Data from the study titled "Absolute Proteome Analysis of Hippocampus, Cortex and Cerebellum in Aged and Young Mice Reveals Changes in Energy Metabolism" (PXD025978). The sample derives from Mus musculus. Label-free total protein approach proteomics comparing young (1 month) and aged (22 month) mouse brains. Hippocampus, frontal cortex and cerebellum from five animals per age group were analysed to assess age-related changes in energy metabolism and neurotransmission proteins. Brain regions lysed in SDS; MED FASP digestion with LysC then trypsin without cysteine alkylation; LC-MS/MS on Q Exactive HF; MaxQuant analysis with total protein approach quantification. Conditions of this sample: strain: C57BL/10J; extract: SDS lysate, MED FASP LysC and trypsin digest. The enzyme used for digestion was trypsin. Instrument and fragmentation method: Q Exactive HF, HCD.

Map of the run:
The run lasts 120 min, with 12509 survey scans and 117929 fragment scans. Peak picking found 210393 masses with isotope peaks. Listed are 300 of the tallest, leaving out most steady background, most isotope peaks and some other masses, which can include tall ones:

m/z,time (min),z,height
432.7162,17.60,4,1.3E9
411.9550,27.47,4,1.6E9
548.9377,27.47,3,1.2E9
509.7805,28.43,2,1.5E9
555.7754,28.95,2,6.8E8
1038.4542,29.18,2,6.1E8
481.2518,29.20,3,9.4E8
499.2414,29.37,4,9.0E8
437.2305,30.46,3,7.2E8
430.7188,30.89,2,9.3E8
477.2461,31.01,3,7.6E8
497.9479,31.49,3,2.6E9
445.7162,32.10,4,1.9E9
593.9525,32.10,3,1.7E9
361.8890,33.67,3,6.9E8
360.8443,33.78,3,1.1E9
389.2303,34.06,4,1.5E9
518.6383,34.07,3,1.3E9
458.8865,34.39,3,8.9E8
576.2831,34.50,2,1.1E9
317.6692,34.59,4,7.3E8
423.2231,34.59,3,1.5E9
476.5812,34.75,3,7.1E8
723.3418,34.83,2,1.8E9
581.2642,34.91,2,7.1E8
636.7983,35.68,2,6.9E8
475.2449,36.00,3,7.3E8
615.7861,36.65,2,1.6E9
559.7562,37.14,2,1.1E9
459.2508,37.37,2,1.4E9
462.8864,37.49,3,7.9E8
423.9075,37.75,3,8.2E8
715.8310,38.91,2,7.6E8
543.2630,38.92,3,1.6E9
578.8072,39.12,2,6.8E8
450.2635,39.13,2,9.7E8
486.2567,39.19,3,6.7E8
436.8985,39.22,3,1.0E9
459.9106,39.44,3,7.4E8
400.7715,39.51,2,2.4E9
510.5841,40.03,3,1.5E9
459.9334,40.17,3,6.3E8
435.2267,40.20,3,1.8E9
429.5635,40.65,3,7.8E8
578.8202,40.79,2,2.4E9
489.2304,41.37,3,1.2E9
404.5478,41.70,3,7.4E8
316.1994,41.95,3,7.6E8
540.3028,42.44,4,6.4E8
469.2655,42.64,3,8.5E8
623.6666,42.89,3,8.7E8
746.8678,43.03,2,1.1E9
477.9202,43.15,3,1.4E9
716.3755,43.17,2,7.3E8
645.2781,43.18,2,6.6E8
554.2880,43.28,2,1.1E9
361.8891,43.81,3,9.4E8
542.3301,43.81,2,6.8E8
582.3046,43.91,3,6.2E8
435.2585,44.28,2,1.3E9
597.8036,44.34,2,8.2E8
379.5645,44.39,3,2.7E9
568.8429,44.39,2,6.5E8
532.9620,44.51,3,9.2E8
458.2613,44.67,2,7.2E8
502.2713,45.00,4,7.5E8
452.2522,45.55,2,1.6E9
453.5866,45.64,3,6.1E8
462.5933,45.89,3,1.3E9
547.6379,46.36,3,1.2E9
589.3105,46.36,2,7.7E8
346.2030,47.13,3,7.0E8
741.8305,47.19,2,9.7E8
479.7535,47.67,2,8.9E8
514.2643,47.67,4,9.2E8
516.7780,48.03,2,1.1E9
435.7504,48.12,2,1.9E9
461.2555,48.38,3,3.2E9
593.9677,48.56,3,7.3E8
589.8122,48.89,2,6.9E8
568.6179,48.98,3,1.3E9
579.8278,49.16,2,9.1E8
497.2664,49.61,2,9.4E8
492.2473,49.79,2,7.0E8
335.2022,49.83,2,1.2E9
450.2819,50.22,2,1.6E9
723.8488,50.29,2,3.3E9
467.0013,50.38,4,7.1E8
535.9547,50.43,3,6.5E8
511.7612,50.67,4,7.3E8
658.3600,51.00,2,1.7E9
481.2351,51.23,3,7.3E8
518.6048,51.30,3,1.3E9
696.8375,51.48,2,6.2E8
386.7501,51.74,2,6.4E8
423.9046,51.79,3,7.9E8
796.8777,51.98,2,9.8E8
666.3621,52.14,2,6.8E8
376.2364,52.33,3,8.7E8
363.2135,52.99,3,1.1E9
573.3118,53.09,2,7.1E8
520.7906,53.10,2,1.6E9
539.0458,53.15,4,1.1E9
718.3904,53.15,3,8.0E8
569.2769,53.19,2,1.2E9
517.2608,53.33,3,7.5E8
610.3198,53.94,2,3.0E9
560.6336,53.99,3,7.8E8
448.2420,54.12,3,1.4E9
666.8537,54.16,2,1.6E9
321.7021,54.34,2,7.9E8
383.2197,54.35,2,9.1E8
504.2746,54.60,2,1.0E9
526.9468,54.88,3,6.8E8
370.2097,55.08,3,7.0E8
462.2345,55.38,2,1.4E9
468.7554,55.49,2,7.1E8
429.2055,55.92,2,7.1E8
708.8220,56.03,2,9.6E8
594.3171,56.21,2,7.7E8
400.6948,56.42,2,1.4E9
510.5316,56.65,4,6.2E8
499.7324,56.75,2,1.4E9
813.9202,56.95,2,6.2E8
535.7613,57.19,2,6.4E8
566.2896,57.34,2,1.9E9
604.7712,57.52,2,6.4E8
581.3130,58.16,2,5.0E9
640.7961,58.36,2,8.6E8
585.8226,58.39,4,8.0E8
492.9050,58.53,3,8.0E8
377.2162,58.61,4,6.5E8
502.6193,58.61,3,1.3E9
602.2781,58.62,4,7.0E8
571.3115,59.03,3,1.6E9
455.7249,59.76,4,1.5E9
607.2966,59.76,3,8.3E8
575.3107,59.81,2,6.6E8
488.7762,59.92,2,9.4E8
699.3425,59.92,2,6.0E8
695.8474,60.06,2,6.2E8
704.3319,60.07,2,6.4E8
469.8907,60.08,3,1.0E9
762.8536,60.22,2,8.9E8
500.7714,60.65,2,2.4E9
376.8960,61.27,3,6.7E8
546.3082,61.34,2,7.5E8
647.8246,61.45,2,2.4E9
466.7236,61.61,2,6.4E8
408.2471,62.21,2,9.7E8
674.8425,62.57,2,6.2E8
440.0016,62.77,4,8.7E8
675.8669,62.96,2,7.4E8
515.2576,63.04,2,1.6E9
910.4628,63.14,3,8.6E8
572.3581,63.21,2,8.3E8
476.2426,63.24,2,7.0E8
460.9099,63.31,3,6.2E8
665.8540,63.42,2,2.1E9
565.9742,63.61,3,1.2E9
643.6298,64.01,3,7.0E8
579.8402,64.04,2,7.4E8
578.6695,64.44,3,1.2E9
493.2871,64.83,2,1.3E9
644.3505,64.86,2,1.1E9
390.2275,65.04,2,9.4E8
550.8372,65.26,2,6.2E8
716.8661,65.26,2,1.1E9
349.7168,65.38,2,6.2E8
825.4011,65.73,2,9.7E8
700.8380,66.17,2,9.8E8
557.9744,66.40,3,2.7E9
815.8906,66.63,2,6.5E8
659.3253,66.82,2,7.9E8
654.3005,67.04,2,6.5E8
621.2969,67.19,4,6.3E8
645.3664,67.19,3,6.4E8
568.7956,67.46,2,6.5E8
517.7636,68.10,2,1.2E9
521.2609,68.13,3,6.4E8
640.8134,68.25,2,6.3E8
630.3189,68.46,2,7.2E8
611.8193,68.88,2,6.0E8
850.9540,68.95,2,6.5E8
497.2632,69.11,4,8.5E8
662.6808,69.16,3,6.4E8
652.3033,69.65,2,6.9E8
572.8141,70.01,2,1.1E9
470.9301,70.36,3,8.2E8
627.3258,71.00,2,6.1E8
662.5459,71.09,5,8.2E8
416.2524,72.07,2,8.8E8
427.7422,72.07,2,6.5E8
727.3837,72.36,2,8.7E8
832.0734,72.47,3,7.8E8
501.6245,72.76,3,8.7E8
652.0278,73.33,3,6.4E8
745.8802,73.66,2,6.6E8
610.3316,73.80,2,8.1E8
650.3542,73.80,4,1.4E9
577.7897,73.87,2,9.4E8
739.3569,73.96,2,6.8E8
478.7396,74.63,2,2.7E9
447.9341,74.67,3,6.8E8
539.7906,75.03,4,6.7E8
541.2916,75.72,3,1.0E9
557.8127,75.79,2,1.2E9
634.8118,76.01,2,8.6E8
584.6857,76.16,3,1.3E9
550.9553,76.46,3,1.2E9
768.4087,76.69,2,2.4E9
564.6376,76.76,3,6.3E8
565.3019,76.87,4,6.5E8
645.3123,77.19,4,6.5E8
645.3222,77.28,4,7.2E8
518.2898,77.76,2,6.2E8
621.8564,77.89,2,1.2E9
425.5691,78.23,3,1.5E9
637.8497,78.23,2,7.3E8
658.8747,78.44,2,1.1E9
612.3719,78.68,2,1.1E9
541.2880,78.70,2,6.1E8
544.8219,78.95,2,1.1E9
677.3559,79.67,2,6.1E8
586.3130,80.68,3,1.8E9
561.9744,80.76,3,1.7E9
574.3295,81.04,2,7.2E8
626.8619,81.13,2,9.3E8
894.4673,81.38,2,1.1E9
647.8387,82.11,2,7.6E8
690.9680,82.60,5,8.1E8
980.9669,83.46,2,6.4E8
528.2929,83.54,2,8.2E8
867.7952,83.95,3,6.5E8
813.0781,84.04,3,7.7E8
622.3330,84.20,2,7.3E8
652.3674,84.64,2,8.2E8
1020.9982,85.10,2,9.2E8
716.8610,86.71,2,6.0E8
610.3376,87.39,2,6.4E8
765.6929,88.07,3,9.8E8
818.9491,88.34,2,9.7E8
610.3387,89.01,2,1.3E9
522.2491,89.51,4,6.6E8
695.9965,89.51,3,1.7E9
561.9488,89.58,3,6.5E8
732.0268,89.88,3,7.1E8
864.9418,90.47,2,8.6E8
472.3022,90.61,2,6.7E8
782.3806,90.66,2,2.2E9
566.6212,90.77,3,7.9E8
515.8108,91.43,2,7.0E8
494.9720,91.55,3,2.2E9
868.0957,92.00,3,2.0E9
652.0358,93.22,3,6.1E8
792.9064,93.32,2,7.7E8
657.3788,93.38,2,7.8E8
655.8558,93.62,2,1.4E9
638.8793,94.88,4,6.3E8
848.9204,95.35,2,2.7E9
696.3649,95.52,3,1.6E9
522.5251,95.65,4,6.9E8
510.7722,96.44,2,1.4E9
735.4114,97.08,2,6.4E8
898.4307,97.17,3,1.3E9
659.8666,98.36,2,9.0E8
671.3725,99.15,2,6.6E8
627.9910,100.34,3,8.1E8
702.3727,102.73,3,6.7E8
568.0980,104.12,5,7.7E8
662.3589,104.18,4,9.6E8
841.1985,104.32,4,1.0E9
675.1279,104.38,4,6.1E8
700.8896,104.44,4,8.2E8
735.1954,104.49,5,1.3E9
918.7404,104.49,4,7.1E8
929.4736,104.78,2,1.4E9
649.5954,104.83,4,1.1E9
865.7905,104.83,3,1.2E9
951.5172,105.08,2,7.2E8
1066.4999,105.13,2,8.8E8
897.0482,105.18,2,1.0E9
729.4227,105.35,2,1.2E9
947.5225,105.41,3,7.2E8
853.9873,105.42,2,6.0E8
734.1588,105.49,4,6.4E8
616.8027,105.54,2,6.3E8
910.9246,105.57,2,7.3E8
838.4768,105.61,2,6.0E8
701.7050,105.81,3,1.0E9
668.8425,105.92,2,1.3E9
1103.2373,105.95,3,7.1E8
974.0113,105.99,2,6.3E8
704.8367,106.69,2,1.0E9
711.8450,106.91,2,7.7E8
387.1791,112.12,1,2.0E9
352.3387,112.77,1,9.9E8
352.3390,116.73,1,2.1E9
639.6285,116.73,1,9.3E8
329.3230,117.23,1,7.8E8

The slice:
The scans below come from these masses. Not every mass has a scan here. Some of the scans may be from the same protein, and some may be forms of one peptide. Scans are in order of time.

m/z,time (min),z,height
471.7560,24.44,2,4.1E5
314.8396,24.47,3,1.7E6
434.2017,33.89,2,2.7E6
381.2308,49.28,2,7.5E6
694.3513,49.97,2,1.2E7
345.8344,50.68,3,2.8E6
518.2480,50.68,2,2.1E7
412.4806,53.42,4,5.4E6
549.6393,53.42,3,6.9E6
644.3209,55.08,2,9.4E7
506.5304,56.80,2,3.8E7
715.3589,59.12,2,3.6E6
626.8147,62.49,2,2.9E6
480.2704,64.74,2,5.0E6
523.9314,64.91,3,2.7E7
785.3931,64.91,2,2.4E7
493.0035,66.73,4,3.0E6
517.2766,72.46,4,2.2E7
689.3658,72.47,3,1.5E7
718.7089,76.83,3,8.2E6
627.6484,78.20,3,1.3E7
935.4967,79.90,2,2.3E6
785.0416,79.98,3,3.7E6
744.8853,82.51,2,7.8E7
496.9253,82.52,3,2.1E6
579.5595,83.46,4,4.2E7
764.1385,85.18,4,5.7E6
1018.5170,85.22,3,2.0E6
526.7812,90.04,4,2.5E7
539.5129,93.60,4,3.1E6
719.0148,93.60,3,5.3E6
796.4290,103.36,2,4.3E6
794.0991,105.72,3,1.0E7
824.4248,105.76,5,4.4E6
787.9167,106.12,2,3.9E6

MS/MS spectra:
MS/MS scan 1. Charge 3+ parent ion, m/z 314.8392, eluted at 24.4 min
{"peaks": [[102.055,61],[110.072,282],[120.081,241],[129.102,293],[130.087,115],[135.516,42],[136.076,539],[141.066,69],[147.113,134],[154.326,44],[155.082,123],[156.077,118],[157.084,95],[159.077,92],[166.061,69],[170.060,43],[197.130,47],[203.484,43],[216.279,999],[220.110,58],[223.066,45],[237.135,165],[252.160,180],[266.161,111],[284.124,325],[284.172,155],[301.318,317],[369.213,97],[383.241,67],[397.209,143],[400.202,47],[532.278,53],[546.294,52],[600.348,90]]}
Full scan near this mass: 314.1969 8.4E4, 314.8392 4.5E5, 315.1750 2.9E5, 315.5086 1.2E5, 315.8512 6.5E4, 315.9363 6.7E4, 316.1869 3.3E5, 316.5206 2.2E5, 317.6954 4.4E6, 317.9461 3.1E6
Annotation: 102.055 (imm. E), 110.072 (imm. H), 129.102 (y1-18), 130.087 (y1-17), 136.076 (imm. Y), 147.113 (y1), 155.082 (b2), 266.161 (y2-18), 284.124 (b3), 284.172 (y2), 369.213 (a4), 383.241 (y3), 397.209 (b4)
Plausible peptides:
* PGELYVHK, 0.99
From: NAD(P) transhydrogenase, mitochondrial (Nnt, Q61941)

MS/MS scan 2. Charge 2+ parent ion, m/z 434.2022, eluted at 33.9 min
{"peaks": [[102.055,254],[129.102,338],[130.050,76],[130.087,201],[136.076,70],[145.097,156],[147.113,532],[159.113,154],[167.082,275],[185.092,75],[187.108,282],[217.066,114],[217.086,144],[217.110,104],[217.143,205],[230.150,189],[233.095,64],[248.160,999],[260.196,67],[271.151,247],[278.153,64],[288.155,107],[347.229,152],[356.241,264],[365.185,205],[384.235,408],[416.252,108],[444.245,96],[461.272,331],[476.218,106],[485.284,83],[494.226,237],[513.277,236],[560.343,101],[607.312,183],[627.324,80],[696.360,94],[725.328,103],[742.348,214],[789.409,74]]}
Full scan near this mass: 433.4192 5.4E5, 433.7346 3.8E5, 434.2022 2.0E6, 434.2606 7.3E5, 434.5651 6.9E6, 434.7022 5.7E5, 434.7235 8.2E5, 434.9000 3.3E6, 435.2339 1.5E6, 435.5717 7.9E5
Annotation: 102.055 (a1), 129.102 (y1-18), 130.087 (y1-17), 147.113 (y1), 233.095 (a2), 278.153 (y2), 365.185 (y3), 476.218 (y4-18), 494.226 (y4), 607.312 (y5)
Plausible peptides:
* EMIESMK, 0.95
From: NAD(P) transhydrogenase, mitochondrial (Nnt, Q61941)
Probably co-isolated: RNLENDVNSLK/3 at m/z 434.57, with 260.196 (y2), 271.151 (b2), 347.229 (y3), 384.235 (b3), 461.272 (y4), 513.277 (b4), 560.343 (y5), 627.324 (b5), 742.348 (b6), 789.409 (y7)

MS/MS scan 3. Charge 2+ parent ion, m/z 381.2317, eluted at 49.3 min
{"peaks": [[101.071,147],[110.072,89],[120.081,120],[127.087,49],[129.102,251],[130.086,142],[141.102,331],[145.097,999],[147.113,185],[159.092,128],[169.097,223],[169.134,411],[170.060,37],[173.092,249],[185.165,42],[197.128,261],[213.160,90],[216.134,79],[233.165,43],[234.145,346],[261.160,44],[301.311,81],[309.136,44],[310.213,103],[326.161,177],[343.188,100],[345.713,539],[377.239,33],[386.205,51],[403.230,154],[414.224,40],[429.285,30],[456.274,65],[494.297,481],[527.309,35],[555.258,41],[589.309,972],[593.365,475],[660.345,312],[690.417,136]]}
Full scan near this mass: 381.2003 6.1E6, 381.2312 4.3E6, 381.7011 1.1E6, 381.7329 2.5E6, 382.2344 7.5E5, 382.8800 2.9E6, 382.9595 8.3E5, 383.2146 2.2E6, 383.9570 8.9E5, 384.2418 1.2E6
Annotation: 120.081 (imm. F), 129.102 (y1-18), 130.086 (y1-17), 141.102 (a2), 147.113 (y1), 169.097 (b2), 216.134 (y2-18), 234.145 (y2), 310.213 (internal PVL), 345.713 (y6(2+)), 494.297 (y4), 593.365 (y5), 690.417 (y6)
Plausible peptides:
* APVLFSK, 0.99
From: NAD(P) transhydrogenase, mitochondrial (Nnt, Q61941)

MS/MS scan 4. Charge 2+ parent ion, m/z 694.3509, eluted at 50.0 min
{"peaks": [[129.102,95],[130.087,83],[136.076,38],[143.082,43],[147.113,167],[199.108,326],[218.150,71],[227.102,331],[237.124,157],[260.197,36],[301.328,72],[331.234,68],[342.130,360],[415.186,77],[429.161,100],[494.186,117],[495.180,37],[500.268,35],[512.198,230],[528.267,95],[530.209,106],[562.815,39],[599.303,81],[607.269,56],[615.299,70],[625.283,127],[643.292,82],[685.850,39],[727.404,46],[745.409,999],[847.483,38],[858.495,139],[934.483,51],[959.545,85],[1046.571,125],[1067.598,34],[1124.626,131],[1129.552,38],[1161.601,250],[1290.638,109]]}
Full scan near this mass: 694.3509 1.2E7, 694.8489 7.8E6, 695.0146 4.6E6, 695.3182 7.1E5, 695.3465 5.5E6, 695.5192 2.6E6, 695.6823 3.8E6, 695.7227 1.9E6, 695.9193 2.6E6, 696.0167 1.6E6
Annotation: 129.102 (y1-18), 130.087 (y1-17), 147.113 (y1), 199.108 (a2), 218.150 (y2), 227.102 (b2), 331.234 (y3), 342.130 (b3), 429.161 (b4), 512.198 (b5-18), 528.267 (internal PSTEL), 530.209 (b5), 599.303 (internal PSTELA), 615.299 (a6), 625.283 (b6-18), 643.292 (b6), 727.404 (y7-18), 745.409 (y7), 858.495 (y8), 959.545 (y9), 1046.571 (y10), 1161.601 (y11), 1290.638 (y12)
Plausible peptides:
* PEDSTIPSTELAK, 0.99
From: 26S proteasome non-ATPase regulatory subunit 8 (Psmd8, Q9CX56)

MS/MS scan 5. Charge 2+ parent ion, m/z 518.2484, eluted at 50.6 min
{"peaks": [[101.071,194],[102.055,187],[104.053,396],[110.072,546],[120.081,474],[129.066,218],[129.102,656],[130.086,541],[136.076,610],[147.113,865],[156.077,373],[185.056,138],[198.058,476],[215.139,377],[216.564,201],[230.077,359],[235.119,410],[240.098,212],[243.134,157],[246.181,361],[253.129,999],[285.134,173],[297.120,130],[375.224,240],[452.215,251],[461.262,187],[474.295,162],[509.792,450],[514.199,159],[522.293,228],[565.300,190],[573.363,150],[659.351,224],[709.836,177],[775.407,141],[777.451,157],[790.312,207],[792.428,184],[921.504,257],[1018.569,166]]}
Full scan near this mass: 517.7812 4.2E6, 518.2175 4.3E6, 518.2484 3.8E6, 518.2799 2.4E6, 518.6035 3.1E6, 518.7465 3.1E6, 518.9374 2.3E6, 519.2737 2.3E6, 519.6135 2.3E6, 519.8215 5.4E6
Annotation: 102.055 (imm. E), 110.072 (imm. H), 120.081 (imm. F), 129.102 (y1-18), 130.086 (y1-17), 147.113 (y1), 230.077 (b2), 246.181 (y2), 375.224 (y3), 514.199 (b4), 522.293 (y4), 659.351 (y5), 790.312 (b6)
Plausible peptides:
* DNFHFEVK, 0.99
From: NAD(P) transhydrogenase, mitochondrial (Nnt, Q61941)

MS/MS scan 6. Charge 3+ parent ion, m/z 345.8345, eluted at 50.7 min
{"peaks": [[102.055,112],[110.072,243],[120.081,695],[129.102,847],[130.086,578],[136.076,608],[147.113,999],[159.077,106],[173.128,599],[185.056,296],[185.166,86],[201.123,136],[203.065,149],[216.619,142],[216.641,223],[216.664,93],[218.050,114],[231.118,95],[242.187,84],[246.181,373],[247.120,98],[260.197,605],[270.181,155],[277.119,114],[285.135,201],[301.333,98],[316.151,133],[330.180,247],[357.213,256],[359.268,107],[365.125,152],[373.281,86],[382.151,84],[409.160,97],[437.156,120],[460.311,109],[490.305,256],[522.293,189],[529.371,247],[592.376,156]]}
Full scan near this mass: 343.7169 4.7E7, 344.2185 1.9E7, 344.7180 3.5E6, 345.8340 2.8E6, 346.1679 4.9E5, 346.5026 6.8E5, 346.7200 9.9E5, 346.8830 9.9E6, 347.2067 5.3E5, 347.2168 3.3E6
The same neutral mass as scan 5, in a different charge state and at about the same time. Shared peaks include that scan's y1, y2 and y4.
Annotation: 102.055 (imm. E), 110.072 (imm. H), 120.081 (imm. F), 129.102 (y1-18), 130.086 (y1-17), 147.113 (y1), 246.181 (y2), 330.180 (y5(2+)), 357.213 (y3-18), 522.293 (y4)
Plausible peptides:
* DNFHFEVK, 0.98
From: NAD(P) transhydrogenase, mitochondrial (Nnt, Q61941)

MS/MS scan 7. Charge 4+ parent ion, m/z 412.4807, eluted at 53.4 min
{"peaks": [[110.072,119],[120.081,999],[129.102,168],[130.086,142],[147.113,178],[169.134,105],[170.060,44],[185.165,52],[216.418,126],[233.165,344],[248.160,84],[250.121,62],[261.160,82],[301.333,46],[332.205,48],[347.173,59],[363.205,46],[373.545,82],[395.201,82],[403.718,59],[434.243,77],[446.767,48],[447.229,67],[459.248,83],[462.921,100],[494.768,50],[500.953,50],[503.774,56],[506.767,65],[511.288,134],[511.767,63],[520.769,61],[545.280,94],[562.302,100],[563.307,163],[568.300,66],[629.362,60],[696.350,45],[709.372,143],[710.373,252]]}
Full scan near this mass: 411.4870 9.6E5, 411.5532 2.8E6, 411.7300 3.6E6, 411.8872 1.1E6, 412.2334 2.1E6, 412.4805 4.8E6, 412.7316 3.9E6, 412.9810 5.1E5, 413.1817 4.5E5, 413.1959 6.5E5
Annotation: 110.072 (imm. H), 120.081 (imm. F), 129.102 (y1-18), 130.086 (y1-17), 147.113 (y1), 233.165 (a2), 248.160 (y2), 261.160 (b2), 462.921 (y12(3+)), 568.300 (b10-18(2+)), 696.350 (y6)
Plausible peptides:
* FLVQRGIHDSFVTK, 0.90
From: Succinate-semialdehyde dehydrogenase, mitochondrial (Aldh5a1, Q8BWF0)

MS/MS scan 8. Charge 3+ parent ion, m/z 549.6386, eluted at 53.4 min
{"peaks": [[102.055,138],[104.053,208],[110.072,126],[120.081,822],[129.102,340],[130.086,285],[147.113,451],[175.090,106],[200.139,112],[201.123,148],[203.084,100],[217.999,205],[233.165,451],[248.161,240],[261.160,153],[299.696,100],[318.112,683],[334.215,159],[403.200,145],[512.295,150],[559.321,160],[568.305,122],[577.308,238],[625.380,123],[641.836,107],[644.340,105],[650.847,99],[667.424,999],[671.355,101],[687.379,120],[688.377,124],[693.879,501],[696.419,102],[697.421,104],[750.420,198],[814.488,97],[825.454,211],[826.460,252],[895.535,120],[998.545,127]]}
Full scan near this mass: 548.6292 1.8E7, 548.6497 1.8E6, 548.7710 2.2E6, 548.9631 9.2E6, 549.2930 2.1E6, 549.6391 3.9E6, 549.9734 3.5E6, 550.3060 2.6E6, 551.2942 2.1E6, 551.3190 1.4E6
The same neutral mass as scan 7, at another charge and at about the same time. Shared peaks include that scan's b2, y1 and y2.
Annotation: 110.072 (imm. H), 120.081 (imm. F), 129.102 (y1-18), 130.086 (y1-17), 147.113 (y1), 201.123 (internal VT), 233.165 (a2), 248.161 (y2), 261.160 (b2), 568.305 (b10-18(2+)), 577.308 (b10(2+)), 641.836 (b11-18(2+)), 644.340 (y11(2+)), 650.847 (b11(2+)), 693.879 (y12(2+)), 750.420 (y13(2+)), 814.488 (b7)
Plausible peptides:
* FLVQRGIHDSFVTK, 0.99
From: Succinate-semialdehyde dehydrogenase, mitochondrial (Aldh5a1, Q8BWF0)

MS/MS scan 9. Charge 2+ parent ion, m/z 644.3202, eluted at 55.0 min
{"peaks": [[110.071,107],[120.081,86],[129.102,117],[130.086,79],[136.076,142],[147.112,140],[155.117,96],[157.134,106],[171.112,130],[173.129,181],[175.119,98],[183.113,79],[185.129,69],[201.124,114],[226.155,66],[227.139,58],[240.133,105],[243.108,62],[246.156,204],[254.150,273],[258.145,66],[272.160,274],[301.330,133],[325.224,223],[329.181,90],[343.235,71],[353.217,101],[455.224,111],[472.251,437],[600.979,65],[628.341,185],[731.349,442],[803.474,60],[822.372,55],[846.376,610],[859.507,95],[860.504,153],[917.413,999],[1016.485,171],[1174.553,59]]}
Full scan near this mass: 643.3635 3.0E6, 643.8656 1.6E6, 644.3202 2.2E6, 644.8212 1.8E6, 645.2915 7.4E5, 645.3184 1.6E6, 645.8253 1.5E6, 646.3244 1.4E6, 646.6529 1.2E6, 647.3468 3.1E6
Annotation: 171.112 (b2), 173.129 (internal TV-28), 175.119 (y1), 183.113 (internal TV-18), 201.124 (internal TV), 240.133 (internal GTV-18), 246.156 (y2), 254.150 (b3-18), 258.145 (internal GTV), 272.160 (b3), 329.181 (internal GTVA), 353.217 (b4-18), 455.224 (y4-17), 472.251 (y4), 628.341 (y6), 731.349 (y7), 846.376 (y8), 917.413 (y9), 1016.485 (y10), 1174.553 (y12)
Plausible peptides:
* LGTVADCGVPEAR, 0.99
From: Succinate-semialdehyde dehydrogenase, mitochondrial (Aldh5a1, Q8BWF0)

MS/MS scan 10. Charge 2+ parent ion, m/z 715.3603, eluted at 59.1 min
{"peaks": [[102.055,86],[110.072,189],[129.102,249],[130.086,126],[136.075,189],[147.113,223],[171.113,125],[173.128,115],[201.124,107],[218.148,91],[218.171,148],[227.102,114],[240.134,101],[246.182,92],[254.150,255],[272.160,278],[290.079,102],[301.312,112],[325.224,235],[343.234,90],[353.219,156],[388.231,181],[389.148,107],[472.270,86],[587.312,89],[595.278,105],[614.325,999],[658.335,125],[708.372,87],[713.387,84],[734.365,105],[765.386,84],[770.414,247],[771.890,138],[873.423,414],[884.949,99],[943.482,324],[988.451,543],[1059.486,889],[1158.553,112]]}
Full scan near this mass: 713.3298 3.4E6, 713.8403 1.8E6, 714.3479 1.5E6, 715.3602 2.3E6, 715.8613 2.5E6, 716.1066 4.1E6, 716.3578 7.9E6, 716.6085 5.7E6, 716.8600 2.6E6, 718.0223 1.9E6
Relative to scan 9, this peptide measures about 142.08 Da heavier. Recurring here: that scan's b2 and b3. Shifted by that mass: scan 9's y2 to 388.231 (y4 here), y4 to 614.325 (y6 here), y6 to 770.414 (y8 here), y7 to 873.423 (y9 here), y8 to 988.451 (y10 here).
Annotation: 102.055 (imm. E), 171.113 (b2), 173.128 (internal TV-28), 201.124 (internal TV), 227.102 (internal PE), 254.150 (b3-18), 272.160 (b3), 290.079 (internal ADC), 353.219 (b4-18), 388.231 (y4), 389.148 (internal VADC), 614.325 (y6), 713.387 (y7), 770.414 (y8), 873.423 (y9), 988.451 (y10), 1059.486 (y11), 1158.553 (y12)
Plausible peptides:
* LGTVADCGVPEARAA, 0.99
From: Succinate-semialdehyde dehydrogenase, mitochondrial (Aldh5a1, Q8BWF0)

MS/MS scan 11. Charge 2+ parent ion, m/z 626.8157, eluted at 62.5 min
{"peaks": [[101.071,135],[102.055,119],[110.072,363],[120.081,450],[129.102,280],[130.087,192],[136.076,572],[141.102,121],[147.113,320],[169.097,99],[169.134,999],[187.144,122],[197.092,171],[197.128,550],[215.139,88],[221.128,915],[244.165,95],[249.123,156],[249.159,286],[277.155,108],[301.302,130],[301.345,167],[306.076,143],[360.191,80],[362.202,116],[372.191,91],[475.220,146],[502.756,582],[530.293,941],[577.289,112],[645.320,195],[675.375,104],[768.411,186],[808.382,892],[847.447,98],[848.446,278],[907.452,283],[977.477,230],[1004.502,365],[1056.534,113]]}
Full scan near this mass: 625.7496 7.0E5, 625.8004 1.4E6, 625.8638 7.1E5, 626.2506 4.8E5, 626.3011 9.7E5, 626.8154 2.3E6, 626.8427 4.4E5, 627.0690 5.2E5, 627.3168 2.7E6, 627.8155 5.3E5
Annotation: 120.081 (imm. F), 129.102 (y1-18), 130.087 (y1-17), 136.076 (imm. Y), 141.102 (internal PA-28), 147.113 (y1), 169.097 (internal PA), 169.134 (internal PV-28), 197.128 (internal PV), 221.128 (a2), 249.123 (b2), 360.191 (internal PVY), 362.202 (y4), 475.220 (internal PVYD), 502.756 (y10(2+)), 530.293 (y6), 645.320 (y7), 808.382 (y8), 907.452 (y9), 1004.502 (y10)
Plausible peptides:
* TFPVYDPASGAK, 0.99
From: Succinate-semialdehyde dehydrogenase, mitochondrial (Aldh5a1, Q8BWF0)

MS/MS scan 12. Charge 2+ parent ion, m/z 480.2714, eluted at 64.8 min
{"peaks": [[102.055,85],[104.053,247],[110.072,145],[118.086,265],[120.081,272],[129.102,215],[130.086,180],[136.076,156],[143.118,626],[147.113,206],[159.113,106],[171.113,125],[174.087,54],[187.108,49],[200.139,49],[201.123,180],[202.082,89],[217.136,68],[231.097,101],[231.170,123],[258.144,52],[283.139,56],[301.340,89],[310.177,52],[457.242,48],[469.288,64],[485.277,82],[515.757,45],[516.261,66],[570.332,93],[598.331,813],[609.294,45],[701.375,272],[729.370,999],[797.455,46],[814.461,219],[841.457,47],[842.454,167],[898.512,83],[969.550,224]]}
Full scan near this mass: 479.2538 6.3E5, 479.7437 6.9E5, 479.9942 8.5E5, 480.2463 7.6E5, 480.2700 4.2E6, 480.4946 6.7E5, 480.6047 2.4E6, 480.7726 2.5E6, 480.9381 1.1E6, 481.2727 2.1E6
Annotation: 102.055 (imm. E), 104.053 (imm. M), 118.086 (y1), 231.170 (y2), 469.288 (b4), 570.332 (a5), 598.331 (b5), 701.375 (a6), 729.370 (b6), 814.461 (a7), 842.454 (b7)
Plausible peptides:
* ARQLEMIV, 0.95
From: 26S proteasome non-ATPase regulatory subunit 8 (Psmd8, Q9CX56)

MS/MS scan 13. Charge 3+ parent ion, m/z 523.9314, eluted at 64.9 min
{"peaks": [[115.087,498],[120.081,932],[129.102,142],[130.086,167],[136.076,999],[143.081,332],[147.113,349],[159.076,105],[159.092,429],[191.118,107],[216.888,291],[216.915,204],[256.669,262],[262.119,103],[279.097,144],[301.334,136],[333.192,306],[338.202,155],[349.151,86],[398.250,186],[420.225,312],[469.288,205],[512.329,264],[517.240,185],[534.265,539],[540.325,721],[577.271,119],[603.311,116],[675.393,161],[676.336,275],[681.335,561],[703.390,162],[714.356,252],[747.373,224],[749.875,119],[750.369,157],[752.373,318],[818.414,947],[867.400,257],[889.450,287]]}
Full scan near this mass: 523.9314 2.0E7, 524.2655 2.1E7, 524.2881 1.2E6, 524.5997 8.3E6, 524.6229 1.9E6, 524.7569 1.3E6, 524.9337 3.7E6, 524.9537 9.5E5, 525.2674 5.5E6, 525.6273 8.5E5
Annotation: 115.087 (a2), 120.081 (imm. F), 129.102 (y1-18), 130.086 (y1-17), 136.076 (imm. Y), 143.081 (b2), 147.113 (y1), 159.092 (imm. W), 191.118 (b4-17(2+)), 262.119 (internal FN), 279.097 (internal YD), 333.192 (y2), 349.151 (internal FNS), 398.250 (b4), 420.225 (y3), 469.288 (b5), 512.329 (a6), 517.240 (y4-17), 534.265 (y4), 540.325 (b6), 675.393 (a7), 681.335 (y5), 703.390 (b7), 714.356 (y12(2+)), 749.875 (y13(2+)), 752.373 (y6), 818.414 (b8), 867.400 (y7), 889.450 (b9)
Plausible peptides:
* AAVRAAYDAFNSWK, 0.99
From: Succinate-semialdehyde dehydrogenase, mitochondrial (Aldh5a1, Q8BWF0)

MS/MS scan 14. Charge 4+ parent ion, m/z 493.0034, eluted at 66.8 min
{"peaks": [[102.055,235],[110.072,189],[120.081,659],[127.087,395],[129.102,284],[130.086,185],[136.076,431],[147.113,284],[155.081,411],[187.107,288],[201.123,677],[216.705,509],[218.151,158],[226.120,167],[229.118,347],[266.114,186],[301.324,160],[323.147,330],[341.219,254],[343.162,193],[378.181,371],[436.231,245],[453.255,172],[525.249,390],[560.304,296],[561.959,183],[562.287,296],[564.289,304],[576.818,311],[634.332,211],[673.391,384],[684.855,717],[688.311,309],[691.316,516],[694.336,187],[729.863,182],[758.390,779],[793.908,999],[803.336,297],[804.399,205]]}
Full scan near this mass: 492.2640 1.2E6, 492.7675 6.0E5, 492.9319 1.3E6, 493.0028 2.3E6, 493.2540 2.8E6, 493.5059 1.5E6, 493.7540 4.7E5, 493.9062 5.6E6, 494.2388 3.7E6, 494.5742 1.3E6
Annotation: 102.055 (imm. E), 120.081 (imm. F), 127.087 (internal GP-28), 129.102 (y1-18), 130.086 (y1-17), 136.076 (imm. Y), 147.113 (y1), 155.081 (internal GP), 201.123 (a2), 226.120 (internal GPA), 229.118 (b2), 561.959 (y14(3+)), 576.818 (y9(2+)), 634.332 (y10(2+)), 684.855 (y11(2+)), 758.390 (y12(2+)), 793.908 (y13(2+)), 804.399 (b14(2+))
Plausible peptides:
* VEGPAFTDAIRMYRQSK, 0.99
From: Protein Niban 2 (Niban2, Q8R1F1)

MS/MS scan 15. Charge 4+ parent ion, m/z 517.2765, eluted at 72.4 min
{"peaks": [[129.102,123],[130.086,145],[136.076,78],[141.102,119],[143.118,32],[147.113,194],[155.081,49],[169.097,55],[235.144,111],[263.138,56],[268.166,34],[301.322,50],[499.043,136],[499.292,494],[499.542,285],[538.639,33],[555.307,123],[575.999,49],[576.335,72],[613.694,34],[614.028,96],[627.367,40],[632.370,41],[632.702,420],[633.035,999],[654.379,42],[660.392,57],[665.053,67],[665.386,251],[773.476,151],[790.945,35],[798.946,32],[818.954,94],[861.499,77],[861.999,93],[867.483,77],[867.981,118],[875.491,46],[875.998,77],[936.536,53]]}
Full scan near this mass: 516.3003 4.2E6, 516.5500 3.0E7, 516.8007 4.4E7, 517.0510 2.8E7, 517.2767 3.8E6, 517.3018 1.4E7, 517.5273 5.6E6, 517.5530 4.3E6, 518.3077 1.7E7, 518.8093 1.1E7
Annotation: 129.102 (y1-18), 130.086 (y1-17), 147.113 (y1), 555.307 (b5), 654.379 (b6)
Plausible peptides:
* VRAPMVNPTLGAHEADFLK, 0.60
From: NAD(P) transhydrogenase, mitochondrial (Nnt, Q61941), if the peptide is right

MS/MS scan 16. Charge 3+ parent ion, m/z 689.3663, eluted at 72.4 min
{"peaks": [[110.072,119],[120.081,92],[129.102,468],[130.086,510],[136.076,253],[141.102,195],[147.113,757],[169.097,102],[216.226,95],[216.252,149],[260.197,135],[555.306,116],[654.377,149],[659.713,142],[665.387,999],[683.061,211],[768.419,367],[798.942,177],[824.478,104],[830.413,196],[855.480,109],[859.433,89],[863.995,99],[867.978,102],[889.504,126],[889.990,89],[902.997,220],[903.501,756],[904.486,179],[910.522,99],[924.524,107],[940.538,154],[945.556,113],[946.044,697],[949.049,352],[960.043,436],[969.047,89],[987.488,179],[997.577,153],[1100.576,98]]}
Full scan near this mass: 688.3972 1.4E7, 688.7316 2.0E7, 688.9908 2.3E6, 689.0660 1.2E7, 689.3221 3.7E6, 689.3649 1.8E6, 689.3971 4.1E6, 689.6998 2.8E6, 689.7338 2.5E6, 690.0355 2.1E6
Annotation: 110.072 (imm. H), 120.081 (b2-17(2+)), 129.102 (y1-18), 130.086 (y1-17), 147.113 (y1), 260.197 (y2), 555.306 (b5), 654.377 (b6), 768.419 (b7), 830.413 (b16(2+)), 859.433 (y7), 987.488 (y9), 1100.576 (y10)
Plausible peptides:
* VRAPMVNPTLGAHEADFLK, 0.99
From: NAD(P) transhydrogenase, mitochondrial (Nnt, Q61941)

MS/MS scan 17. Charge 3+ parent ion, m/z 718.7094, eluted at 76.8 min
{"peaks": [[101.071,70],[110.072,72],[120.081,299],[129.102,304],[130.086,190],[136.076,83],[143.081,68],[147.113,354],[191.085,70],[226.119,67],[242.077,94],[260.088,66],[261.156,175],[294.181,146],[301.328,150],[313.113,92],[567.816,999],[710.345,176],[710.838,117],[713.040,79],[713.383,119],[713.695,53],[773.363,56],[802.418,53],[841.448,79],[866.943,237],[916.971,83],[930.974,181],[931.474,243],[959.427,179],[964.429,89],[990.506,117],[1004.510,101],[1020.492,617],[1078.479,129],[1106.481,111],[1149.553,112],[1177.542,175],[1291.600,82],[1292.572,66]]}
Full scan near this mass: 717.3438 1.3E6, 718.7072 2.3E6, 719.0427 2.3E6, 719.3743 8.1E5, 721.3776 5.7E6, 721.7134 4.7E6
Annotation: 101.071 (imm. Q), 120.081 (imm. F), 129.102 (y1-18), 130.086 (y1-17), 143.081 (internal AA), 147.113 (y1), 191.085 (a2), 294.181 (y2), 567.816 (y10(2+)), 713.040 (precursor-17(3+)), 802.418 (b16(2+)), 866.943 (b17(2+)), 930.974 (b18(2+)), 931.474 (b18(2+) 13C), 1004.510 (b19(2+)), 1020.492 (b10)
Plausible peptides:
* SMGAVVRGFDTRAAALEQFK, 0.90
From: NAD(P) transhydrogenase, mitochondrial (Nnt, Q61941)

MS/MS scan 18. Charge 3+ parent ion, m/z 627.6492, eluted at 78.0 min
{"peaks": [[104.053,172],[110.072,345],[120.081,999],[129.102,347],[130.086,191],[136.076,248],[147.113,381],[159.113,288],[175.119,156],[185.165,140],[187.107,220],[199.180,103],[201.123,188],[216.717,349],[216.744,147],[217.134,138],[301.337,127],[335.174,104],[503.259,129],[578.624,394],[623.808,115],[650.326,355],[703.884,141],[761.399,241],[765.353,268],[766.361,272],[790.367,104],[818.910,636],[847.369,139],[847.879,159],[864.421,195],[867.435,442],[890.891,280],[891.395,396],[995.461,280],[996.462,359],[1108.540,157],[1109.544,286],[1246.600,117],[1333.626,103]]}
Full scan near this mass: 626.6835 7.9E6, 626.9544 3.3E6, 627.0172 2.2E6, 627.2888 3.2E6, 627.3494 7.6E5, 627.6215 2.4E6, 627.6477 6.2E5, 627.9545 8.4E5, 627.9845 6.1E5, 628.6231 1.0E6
Annotation: 104.053 (imm. M), 120.081 (imm. F), 129.102 (y1-18), 130.086 (y1-17), 136.076 (imm. Y), 147.113 (y1), 217.134 (a2), 335.174 (y3), 578.624 (y16(3+)), 703.884 (y13(2+)), 761.399 (y14(2+)), 818.910 (y15(2+)), 867.435 (y16(2+))
Plausible peptides:
* FPDDLYRAAGAQIQGMK, 0.90
From: NAD(P) transhydrogenase, mitochondrial (Nnt, Q61941)
Probably co-isolated: VSDNMSHLMVDFAQER/3 at m/z 626.95, with 175.119 (y1), 187.107 (b2), 503.259 (y4), 650.326 (y5), 765.353 (y6), 864.421 (y7), 995.461 (y8), 1108.540 (y9)

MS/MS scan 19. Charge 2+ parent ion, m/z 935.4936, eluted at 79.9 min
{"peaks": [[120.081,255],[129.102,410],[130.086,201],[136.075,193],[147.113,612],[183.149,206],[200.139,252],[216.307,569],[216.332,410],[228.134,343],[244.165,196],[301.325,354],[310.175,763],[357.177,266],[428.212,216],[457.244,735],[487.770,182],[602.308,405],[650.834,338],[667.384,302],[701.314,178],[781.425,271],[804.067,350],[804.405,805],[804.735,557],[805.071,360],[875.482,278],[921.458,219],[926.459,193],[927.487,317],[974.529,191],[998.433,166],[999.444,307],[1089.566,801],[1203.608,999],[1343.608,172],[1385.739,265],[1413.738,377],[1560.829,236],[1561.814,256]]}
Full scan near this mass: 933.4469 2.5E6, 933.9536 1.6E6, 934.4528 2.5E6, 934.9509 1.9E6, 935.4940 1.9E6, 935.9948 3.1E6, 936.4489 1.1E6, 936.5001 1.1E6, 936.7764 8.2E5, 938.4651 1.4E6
Annotation: 120.081 (imm. F), 129.102 (y1-18), 130.086 (y1-17), 136.075 (imm. Y), 147.113 (y1), 310.175 (y2), 357.177 (internal AAVD), 457.244 (y3), 487.770 (b10(2+)), 602.308 (b12(2+)), 650.834 (b13(2+)), 667.384 (y5), 781.425 (y6), 875.482 (b9), 974.529 (b10), 1089.566 (b11), 1203.608 (b12), 1413.738 (b14), 1560.829 (b15)
Plausible peptides:
* RSLGVGYAAVDNPIFYK, 0.99
From: NAD(P) transhydrogenase, mitochondrial (Nnt, Q61941)

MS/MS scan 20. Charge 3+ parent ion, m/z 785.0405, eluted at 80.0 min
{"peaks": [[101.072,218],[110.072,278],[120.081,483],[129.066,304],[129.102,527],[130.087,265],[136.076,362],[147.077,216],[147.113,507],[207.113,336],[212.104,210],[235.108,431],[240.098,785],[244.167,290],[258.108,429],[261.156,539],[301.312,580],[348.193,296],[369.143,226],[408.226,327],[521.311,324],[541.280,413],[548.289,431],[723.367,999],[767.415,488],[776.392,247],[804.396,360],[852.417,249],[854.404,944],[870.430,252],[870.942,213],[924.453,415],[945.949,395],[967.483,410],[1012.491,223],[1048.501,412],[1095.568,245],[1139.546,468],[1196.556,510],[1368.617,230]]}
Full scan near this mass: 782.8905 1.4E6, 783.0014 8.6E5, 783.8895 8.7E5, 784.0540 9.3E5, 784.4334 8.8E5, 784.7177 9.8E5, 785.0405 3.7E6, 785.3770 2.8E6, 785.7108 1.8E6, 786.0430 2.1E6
Annotation: 101.072 (imm. Q), 120.081 (imm. F), 129.102 (y1-18), 130.087 (y1-17), 147.113 (y1), 240.098 (b2-18), 258.108 (b2), 261.156 (y2), 369.143 (b3-18), 408.226 (y3), 521.311 (y4), 723.367 (y6), 854.404 (y7), 870.430 (y16(2+)), 924.453 (b8-18), 967.483 (y8), 1048.501 (y19(2+)), 1139.546 (y10), 1196.556 (y11), 1368.617 (b13-18)
Plausible peptides:
* EQEQVRATSQGGDLMSDLFNK, 0.99
From: WASH complex subunit 1 (Washc1, Q8VDD8)

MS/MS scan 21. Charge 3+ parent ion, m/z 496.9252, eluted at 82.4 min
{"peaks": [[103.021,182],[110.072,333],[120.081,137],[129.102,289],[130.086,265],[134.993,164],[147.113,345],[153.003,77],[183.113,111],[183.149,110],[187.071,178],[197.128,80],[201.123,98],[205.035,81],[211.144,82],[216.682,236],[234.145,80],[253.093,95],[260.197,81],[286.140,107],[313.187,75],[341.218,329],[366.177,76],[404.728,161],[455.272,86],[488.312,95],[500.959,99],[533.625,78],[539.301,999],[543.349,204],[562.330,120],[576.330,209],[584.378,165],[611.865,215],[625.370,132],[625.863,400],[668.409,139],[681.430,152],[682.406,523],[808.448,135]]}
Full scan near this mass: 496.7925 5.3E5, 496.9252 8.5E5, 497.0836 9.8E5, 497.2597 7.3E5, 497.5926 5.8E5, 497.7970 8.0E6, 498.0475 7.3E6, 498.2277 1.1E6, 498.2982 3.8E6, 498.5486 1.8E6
Annotation: 129.102 (y1-18), 130.086 (y1-17), 147.113 (y1), 201.123 (a2), 234.145 (y2), 286.140 (b3), 543.349 (y5)
Plausible peptides:
* EVGEVLCTDPLVSK, 0.90
From: Succinate-semialdehyde dehydrogenase, mitochondrial (Aldh5a1, Q8BWF0)

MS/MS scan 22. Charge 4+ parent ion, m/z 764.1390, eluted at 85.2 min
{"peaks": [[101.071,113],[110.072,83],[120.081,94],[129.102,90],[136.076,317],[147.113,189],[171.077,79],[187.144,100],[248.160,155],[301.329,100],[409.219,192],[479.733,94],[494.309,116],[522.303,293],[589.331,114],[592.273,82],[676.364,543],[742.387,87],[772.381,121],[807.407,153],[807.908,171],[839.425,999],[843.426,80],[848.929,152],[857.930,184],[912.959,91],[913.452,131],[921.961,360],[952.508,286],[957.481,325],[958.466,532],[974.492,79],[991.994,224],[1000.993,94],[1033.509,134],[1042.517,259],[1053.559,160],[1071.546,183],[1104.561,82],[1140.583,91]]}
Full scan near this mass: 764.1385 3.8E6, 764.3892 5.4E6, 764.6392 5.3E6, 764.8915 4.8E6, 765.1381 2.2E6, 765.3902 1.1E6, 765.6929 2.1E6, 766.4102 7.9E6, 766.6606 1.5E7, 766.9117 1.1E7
Annotation: 101.071 (imm. Q), 110.072 (imm. H), 129.102 (y1-18), 136.076 (imm. Y), 147.113 (y1), 248.160 (y2), 409.219 (b4), 479.733 (b9(2+)), 494.309 (a5), 522.303 (b5), 589.331 (y5), 676.364 (y6), 742.387 (b7), 807.407 (b15(2+)), 807.908 (b15(2+) 13C), 839.425 (y7), 848.929 (b16-18(2+)), 857.930 (b16(2+)), 912.959 (b17-18(2+)), 913.452 (b17-17(2+)), 921.961 (b17(2+)), 952.508 (y8), 957.481 (b18(2+)), 958.466 (b9), 991.994 (y18(2+)), 1000.993 (b19(2+)), 1042.517 (b20-18(2+)), 1053.559 (y9), 1071.546 (b10), 1140.583 (y10)
Plausible peptides:
* GITHIGYTDLPSRMATQASTLYSNNITK, 0.99
From: NAD(P) transhydrogenase, mitochondrial (Nnt, Q61941)

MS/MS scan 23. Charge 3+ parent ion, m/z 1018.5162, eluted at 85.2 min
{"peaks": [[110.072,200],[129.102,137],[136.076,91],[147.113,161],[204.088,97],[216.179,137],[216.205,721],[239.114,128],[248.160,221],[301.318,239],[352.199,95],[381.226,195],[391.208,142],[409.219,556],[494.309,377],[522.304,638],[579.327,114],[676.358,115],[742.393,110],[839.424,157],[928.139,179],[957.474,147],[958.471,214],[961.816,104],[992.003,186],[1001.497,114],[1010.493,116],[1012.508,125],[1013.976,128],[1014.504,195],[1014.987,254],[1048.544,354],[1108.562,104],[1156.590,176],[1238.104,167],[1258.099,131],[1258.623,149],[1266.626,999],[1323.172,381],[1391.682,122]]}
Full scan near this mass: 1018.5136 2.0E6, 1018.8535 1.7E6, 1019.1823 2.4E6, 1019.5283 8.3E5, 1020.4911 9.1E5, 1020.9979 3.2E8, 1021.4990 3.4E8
The same neutral mass as scan 22, in a different charge state and at about the same time. The peaks in common include scan 22's b7, b9, b18(2+), y1, y2, y6, y7 and y18(2+).
Annotation: 110.072 (imm. H), 129.102 (y1-18), 136.076 (imm. Y), 147.113 (y1), 239.114 (internal TH), 248.160 (y2), 352.199 (internal ITH), 381.226 (a4), 391.208 (b4-18), 409.219 (b4), 494.309 (a5), 522.304 (b5), 579.327 (b6), 676.358 (y6), 742.393 (b7), 839.424 (y7), 928.139 (y25(3+)), 957.474 (b18(2+)), 958.471 (b9), 961.816 (y26(3+)), 992.003 (y18(2+)), 1012.508 (precursor-18(3+)), 1048.544 (y19(2+)), 1156.590 (y21(2+)), 1238.104 (y22(2+)), 1258.099 (y23-17(2+)), 1266.626 (y23(2+)), 1323.172 (y24(2+)), 1391.682 (y25(2+))
Plausible peptides:
* GITHIGYTDLPSRMATQASTLYSNNITK, 0.90
From: NAD(P) transhydrogenase, mitochondrial (Nnt, Q61941)

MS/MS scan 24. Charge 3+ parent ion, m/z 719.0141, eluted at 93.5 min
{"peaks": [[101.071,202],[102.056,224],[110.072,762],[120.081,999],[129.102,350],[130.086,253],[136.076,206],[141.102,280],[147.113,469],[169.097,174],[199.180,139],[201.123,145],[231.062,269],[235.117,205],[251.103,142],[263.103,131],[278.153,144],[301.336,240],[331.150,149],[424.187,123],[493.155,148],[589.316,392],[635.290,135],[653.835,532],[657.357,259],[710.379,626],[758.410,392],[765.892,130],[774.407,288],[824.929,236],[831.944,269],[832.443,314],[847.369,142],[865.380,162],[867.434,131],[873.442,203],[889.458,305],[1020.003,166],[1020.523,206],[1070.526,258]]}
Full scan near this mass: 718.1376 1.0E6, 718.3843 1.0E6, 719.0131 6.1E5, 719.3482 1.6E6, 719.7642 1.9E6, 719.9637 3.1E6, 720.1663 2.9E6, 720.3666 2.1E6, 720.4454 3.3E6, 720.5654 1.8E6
Annotation: 110.072 (imm. H), 120.081 (imm. F), 129.102 (y1-18), 130.086 (y1-17), 147.113 (y1), 231.062 (b2), 278.153 (y2), 493.155 (b4), 758.410 (y14(2+)), 831.944 (y15(2+)), 832.443 (y15(2+) 13C), 889.458 (y16(2+))
Plausible peptides:
* DDFDFGTMSHVIRGTVVMK, 0.90
From: NAD(P) transhydrogenase, mitochondrial (Nnt, Q61941)

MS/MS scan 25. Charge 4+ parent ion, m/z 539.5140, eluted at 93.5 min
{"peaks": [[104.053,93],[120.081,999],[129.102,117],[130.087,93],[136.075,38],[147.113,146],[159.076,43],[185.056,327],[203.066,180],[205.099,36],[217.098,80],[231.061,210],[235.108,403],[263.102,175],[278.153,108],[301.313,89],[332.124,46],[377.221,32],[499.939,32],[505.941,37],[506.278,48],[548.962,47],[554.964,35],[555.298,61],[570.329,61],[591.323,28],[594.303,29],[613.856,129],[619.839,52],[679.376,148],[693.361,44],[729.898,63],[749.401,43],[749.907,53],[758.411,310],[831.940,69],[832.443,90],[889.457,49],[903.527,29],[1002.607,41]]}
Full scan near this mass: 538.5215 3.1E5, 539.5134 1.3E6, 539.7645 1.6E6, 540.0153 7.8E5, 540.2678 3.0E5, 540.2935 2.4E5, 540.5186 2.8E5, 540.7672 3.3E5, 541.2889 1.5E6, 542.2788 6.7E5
The same neutral mass as scan 24, in a different charge state and at about the same time. Shared peaks include that scan's b2, y1, y2, y14(2+), y15(2+) and y16(2+).
Annotation: 104.053 (imm. M), 120.081 (imm. F), 129.102 (y1-18), 130.087 (y1-17), 147.113 (y1), 159.076 (internal GT), 203.066 (a2), 205.099 (internal FG), 231.061 (b2), 235.108 (internal DF-28), 263.102 (internal DF), 278.153 (y2), 377.221 (y3), 505.941 (y14(3+)), 506.278 (y14(3+) 13C), 554.964 (y15(3+)), 555.298 (y15(3+) 13C), 613.856 (y11(2+)), 679.376 (y12(2+)), 729.898 (y13(2+)), 749.401 (y14-18(2+)), 749.907 (y14-18(2+) 13C), 758.411 (y14(2+)), 831.940 (y15(2+)), 832.443 (y15(2+) 13C), 889.457 (y16(2+)), 1002.607 (y9)
Plausible peptides:
* DDFDFGTMSHVIRGTVVMK, 0.99
From: NAD(P) transhydrogenase, mitochondrial (Nnt, Q61941)

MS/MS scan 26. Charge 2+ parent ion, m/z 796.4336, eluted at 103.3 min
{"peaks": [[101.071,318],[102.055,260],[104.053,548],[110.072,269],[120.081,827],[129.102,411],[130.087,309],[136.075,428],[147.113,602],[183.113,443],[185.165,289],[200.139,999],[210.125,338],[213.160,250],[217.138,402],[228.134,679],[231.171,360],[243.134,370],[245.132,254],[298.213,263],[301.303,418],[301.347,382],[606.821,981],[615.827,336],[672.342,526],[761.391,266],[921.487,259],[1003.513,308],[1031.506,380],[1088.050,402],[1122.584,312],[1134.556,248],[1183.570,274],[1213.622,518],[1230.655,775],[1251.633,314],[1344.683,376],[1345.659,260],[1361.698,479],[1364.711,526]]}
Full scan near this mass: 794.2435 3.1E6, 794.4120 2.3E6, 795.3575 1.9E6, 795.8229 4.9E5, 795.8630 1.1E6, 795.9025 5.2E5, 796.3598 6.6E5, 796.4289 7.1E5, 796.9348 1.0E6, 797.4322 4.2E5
Relative to scan 12, the neutral mass is about 632.32 Da heavier. The peaks in common include scan 12's y2. Moved by the same mass: scan 12's b5 to 1230.655 (b10 here), b6 to 1361.698 (b11 here).
Annotation: 101.071 (a1), 102.055 (imm. E), 104.053 (imm. M), 136.075 (imm. Y), 200.139 (a2), 210.125 (b2-18), 213.160 (y2-18), 217.138 (internal MI-28), 228.134 (b2), 231.171 (y2), 243.134 (internal IE), 245.132 (internal MI), 606.821 (b10-18(2+)), 615.827 (b10(2+)), 672.342 (b11-18(2+)), 1122.584 (y9), 1213.622 (b10-17), 1230.655 (b10), 1251.633 (y10), 1344.683 (b11-17), 1361.698 (b11), 1364.711 (y11)
Plausible peptides:
* QVIEYARQLEMIV, 0.90
From: 26S proteasome non-ATPase regulatory subunit 8 (Psmd8, Q9CX56)

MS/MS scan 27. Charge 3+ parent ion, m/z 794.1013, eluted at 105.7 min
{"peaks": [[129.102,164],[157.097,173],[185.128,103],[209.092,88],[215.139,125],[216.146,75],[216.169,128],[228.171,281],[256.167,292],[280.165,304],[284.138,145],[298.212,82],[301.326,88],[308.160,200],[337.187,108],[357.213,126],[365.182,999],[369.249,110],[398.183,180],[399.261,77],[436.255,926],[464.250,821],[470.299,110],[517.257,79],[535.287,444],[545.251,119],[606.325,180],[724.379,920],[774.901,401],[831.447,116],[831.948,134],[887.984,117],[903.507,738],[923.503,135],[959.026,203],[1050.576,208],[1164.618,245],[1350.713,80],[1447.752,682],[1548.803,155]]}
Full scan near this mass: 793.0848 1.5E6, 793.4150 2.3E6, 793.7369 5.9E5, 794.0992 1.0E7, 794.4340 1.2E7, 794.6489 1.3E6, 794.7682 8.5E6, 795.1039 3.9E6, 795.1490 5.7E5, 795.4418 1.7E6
Annotation: 129.102 (y1-18), 157.097 (internal VG), 185.128 (internal AI), 209.092 (b2), 215.139 (internal IT), 256.167 (internal VGV), 280.165 (a3), 284.138 (internal PW), 298.212 (internal AII), 308.160 (b3), 337.187 (a4), 365.182 (b4), 369.249 (internal AAII), 398.183 (internal PWN), 399.261 (internal AIIT), 436.255 (a5), 464.250 (b5), 535.287 (b6), 545.251 (internal PWNF), 606.325 (b7), 724.379 (y12(2+)), 774.901 (y13(2+)), 831.447 (y14(2+)), 831.948 (y14(2+) 13C), 887.984 (y15(2+)), 903.507 (y8), 923.503 (y16(2+)), 959.026 (y17(2+)), 1050.576 (y9), 1164.618 (y10), 1447.752 (y12), 1548.803 (y13)
Plausible peptides:
* [Gln->pyro-Glu]-QPVGVAAIITPWNFPSAMITRK, 0.99
From: Succinate-semialdehyde dehydrogenase, mitochondrial (Aldh5a1, Q8BWF0)

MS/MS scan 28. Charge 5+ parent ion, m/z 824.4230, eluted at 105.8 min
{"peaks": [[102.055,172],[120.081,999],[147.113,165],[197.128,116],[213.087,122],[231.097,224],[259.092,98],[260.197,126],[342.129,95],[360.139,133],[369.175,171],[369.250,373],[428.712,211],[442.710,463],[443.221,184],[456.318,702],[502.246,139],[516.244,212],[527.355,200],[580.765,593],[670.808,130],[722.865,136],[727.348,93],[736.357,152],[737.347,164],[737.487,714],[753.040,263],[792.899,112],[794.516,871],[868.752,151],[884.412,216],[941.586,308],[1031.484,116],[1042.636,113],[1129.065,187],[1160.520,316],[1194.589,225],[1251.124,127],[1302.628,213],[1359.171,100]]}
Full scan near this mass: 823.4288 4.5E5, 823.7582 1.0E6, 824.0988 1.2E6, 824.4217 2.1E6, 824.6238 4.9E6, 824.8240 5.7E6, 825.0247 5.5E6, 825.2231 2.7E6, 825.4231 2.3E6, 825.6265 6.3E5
Annotation: 102.055 (imm. E), 120.081 (imm. F), 147.113 (y1), 197.128 (internal PV), 213.087 (internal TE-18), 231.097 (internal TE), 259.092 (internal EE), 260.197 (y2), 342.129 (internal TEE-18), 360.139 (internal TEE), 369.175 (b7(2+)), 369.250 (y7(2+)), 442.710 (b8(2+)), 456.318 (y4), 516.244 (b9(2+)), 527.355 (y5), 580.765 (b10(2+)), 670.808 (b12-18(2+)), 727.348 (b13-18(2+)), 736.357 (b13(2+)), 737.347 (b7), 737.487 (y7), 753.040 (b20(3+)), 792.899 (b14(2+)), 794.516 (y8), 868.752 (b23(3+)), 884.412 (b8), 941.586 (y9), 1031.484 (b9), 1042.636 (y10), 1129.065 (b20(2+)), 1160.520 (b10), 1194.589 (b21(2+)), 1251.124 (b22(2+)), 1302.628 (b23(2+)), 1359.171 (b24(2+))
Plausible peptides:
* RHQSGGNFFEPTLLSNVTRDMLCITEETFGPLAPVIK, 0.99
From: Succinate-semialdehyde dehydrogenase, mitochondrial (Aldh5a1, Q8BWF0)

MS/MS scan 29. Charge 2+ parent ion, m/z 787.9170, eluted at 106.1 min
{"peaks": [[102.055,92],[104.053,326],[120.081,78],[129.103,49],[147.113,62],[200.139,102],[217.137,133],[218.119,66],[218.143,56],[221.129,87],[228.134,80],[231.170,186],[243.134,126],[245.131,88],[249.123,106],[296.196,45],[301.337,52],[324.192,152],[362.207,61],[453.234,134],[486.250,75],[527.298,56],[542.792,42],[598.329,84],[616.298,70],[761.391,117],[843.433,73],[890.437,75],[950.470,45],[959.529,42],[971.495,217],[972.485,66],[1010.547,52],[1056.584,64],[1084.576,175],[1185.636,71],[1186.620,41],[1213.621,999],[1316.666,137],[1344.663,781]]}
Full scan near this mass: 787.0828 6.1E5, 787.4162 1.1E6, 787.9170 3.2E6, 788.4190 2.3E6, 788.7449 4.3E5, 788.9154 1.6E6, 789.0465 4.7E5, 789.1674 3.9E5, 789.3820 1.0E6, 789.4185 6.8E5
Against scan 26, the neutral mass is about 17.03 Da lighter. The peaks in common include scan 26's y2. Shifted by that mass: that scan's b10 to 1213.621, b11 to 1344.663.
Annotation: 102.055 (imm. E), 104.053 (imm. M), 217.137 (internal MI-28), 231.170 (y2), 243.134 (internal IE), 245.131 (internal MI), 296.196 (a3), 324.192 (b3), 362.207 (y3), 453.234 (b4), 486.250 (b8(2+)), 542.792 (b9(2+)), 616.298 (b5), 843.433 (b7), 959.529 (y8), 971.495 (b8), 1056.584 (a9), 1084.576 (b9), 1213.621 (b10), 1316.666 (a11), 1344.663 (b11)
Plausible peptides:
* [Gln->pyro-Glu]-QVIEYARQLEMIV, 0.99
From: 26S proteasome non-ATPase regulatory subunit 8 (Psmd8, Q9CX56)

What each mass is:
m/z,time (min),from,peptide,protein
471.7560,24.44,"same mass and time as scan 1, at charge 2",PGELYVHK,Nnt
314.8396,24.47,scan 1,PGELYVHK,Nnt
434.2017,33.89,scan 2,EMIESMK,Nnt
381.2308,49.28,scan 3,APVLFSK,Nnt
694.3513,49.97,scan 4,PEDSTIPSTELAK,Psmd8
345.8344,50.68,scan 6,DNFHFEVK,Nnt
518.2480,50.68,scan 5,DNFHFEVK,Nnt
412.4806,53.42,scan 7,FLVQRGIHDSFVTK,Aldh5a1
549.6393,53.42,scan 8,FLVQRGIHDSFVTK,Aldh5a1
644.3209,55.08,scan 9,LGTVADCGVPEAR,Aldh5a1
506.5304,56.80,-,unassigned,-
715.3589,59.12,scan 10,LGTVADCGVPEARAA,Aldh5a1
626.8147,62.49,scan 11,TFPVYDPASGAK,Aldh5a1
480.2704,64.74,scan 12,ARQLEMIV,Psmd8
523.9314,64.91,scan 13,AAVRAAYDAFNSWK,Aldh5a1
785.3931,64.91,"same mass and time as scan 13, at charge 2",AAVRAAYDAFNSWK,Aldh5a1
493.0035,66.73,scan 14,VEGPAFTDAIRMYRQSK,Niban2
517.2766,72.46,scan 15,VRAPMVNPTLGAHEADFLK (uncertain),"Nnt, if the peptide is right"
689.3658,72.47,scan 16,VRAPMVNPTLGAHEADFLK,Nnt
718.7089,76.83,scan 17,SMGAVVRGFDTRAAALEQFK,Nnt
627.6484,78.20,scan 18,FPDDLYRAAGAQIQGMK,Nnt
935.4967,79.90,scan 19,RSLGVGYAAVDNPIFYK,Nnt
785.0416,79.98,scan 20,EQEQVRATSQGGDLMSDLFNK,Washc1
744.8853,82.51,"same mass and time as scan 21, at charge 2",EVGEVLCTDPLVSK,Aldh5a1
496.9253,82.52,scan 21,EVGEVLCTDPLVSK,Aldh5a1
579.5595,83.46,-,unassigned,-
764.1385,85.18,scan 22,GITHIGYTDLPSRMATQASTLYSNNITK,Nnt
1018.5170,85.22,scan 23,GITHIGYTDLPSRMATQASTLYSNNITK,Nnt
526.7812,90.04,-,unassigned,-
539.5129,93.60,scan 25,DDFDFGTMSHVIRGTVVMK,Nnt
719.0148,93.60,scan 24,DDFDFGTMSHVIRGTVVMK,Nnt
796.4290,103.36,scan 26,QVIEYARQLEMIV,Psmd8
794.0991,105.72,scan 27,[Gln->pyro-Glu]-QPVGVAAIITPWNFPSAMITRK,Aldh5a1
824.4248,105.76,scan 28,RHQSGGNFFEPTLLSNVTRDMLCITEETFGPLAPVIK,Aldh5a1
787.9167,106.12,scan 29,[Gln->pyro-Glu]-QVIEYARQLEMIV,Psmd8

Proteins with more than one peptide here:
- Scans 1, 2, 3, 5, 6, 16, 17, 18, 19, 22, 23, 24 and 25: 10 peptides of NAD(P) transhydrogenase, mitochondrial (Nnt, Q61941). These scans cover residues 101-117, 128-146, 248-267, 325-338, 359-394, 404-430 and 1043-1059 of its 1086 residues. Scan 15 may belong here too.
- Scans 4, 12, 26 and 29: 3 peptides of 26S proteasome non-ATPase regulatory subunit 8 (Psmd8, Q9CX56). These scans cover residues 328-353 of its 353 residues.
- Scans 7, 8, 9, 10, 11, 13, 21, 27 and 28: 8 peptides of Succinate-semialdehyde dehydrogenase, mitochondrial (Aldh5a1, Q8BWF0). These scans cover residues 63-101, 181-202, 254-267, 334-347 and 400-436 of its 523 residues.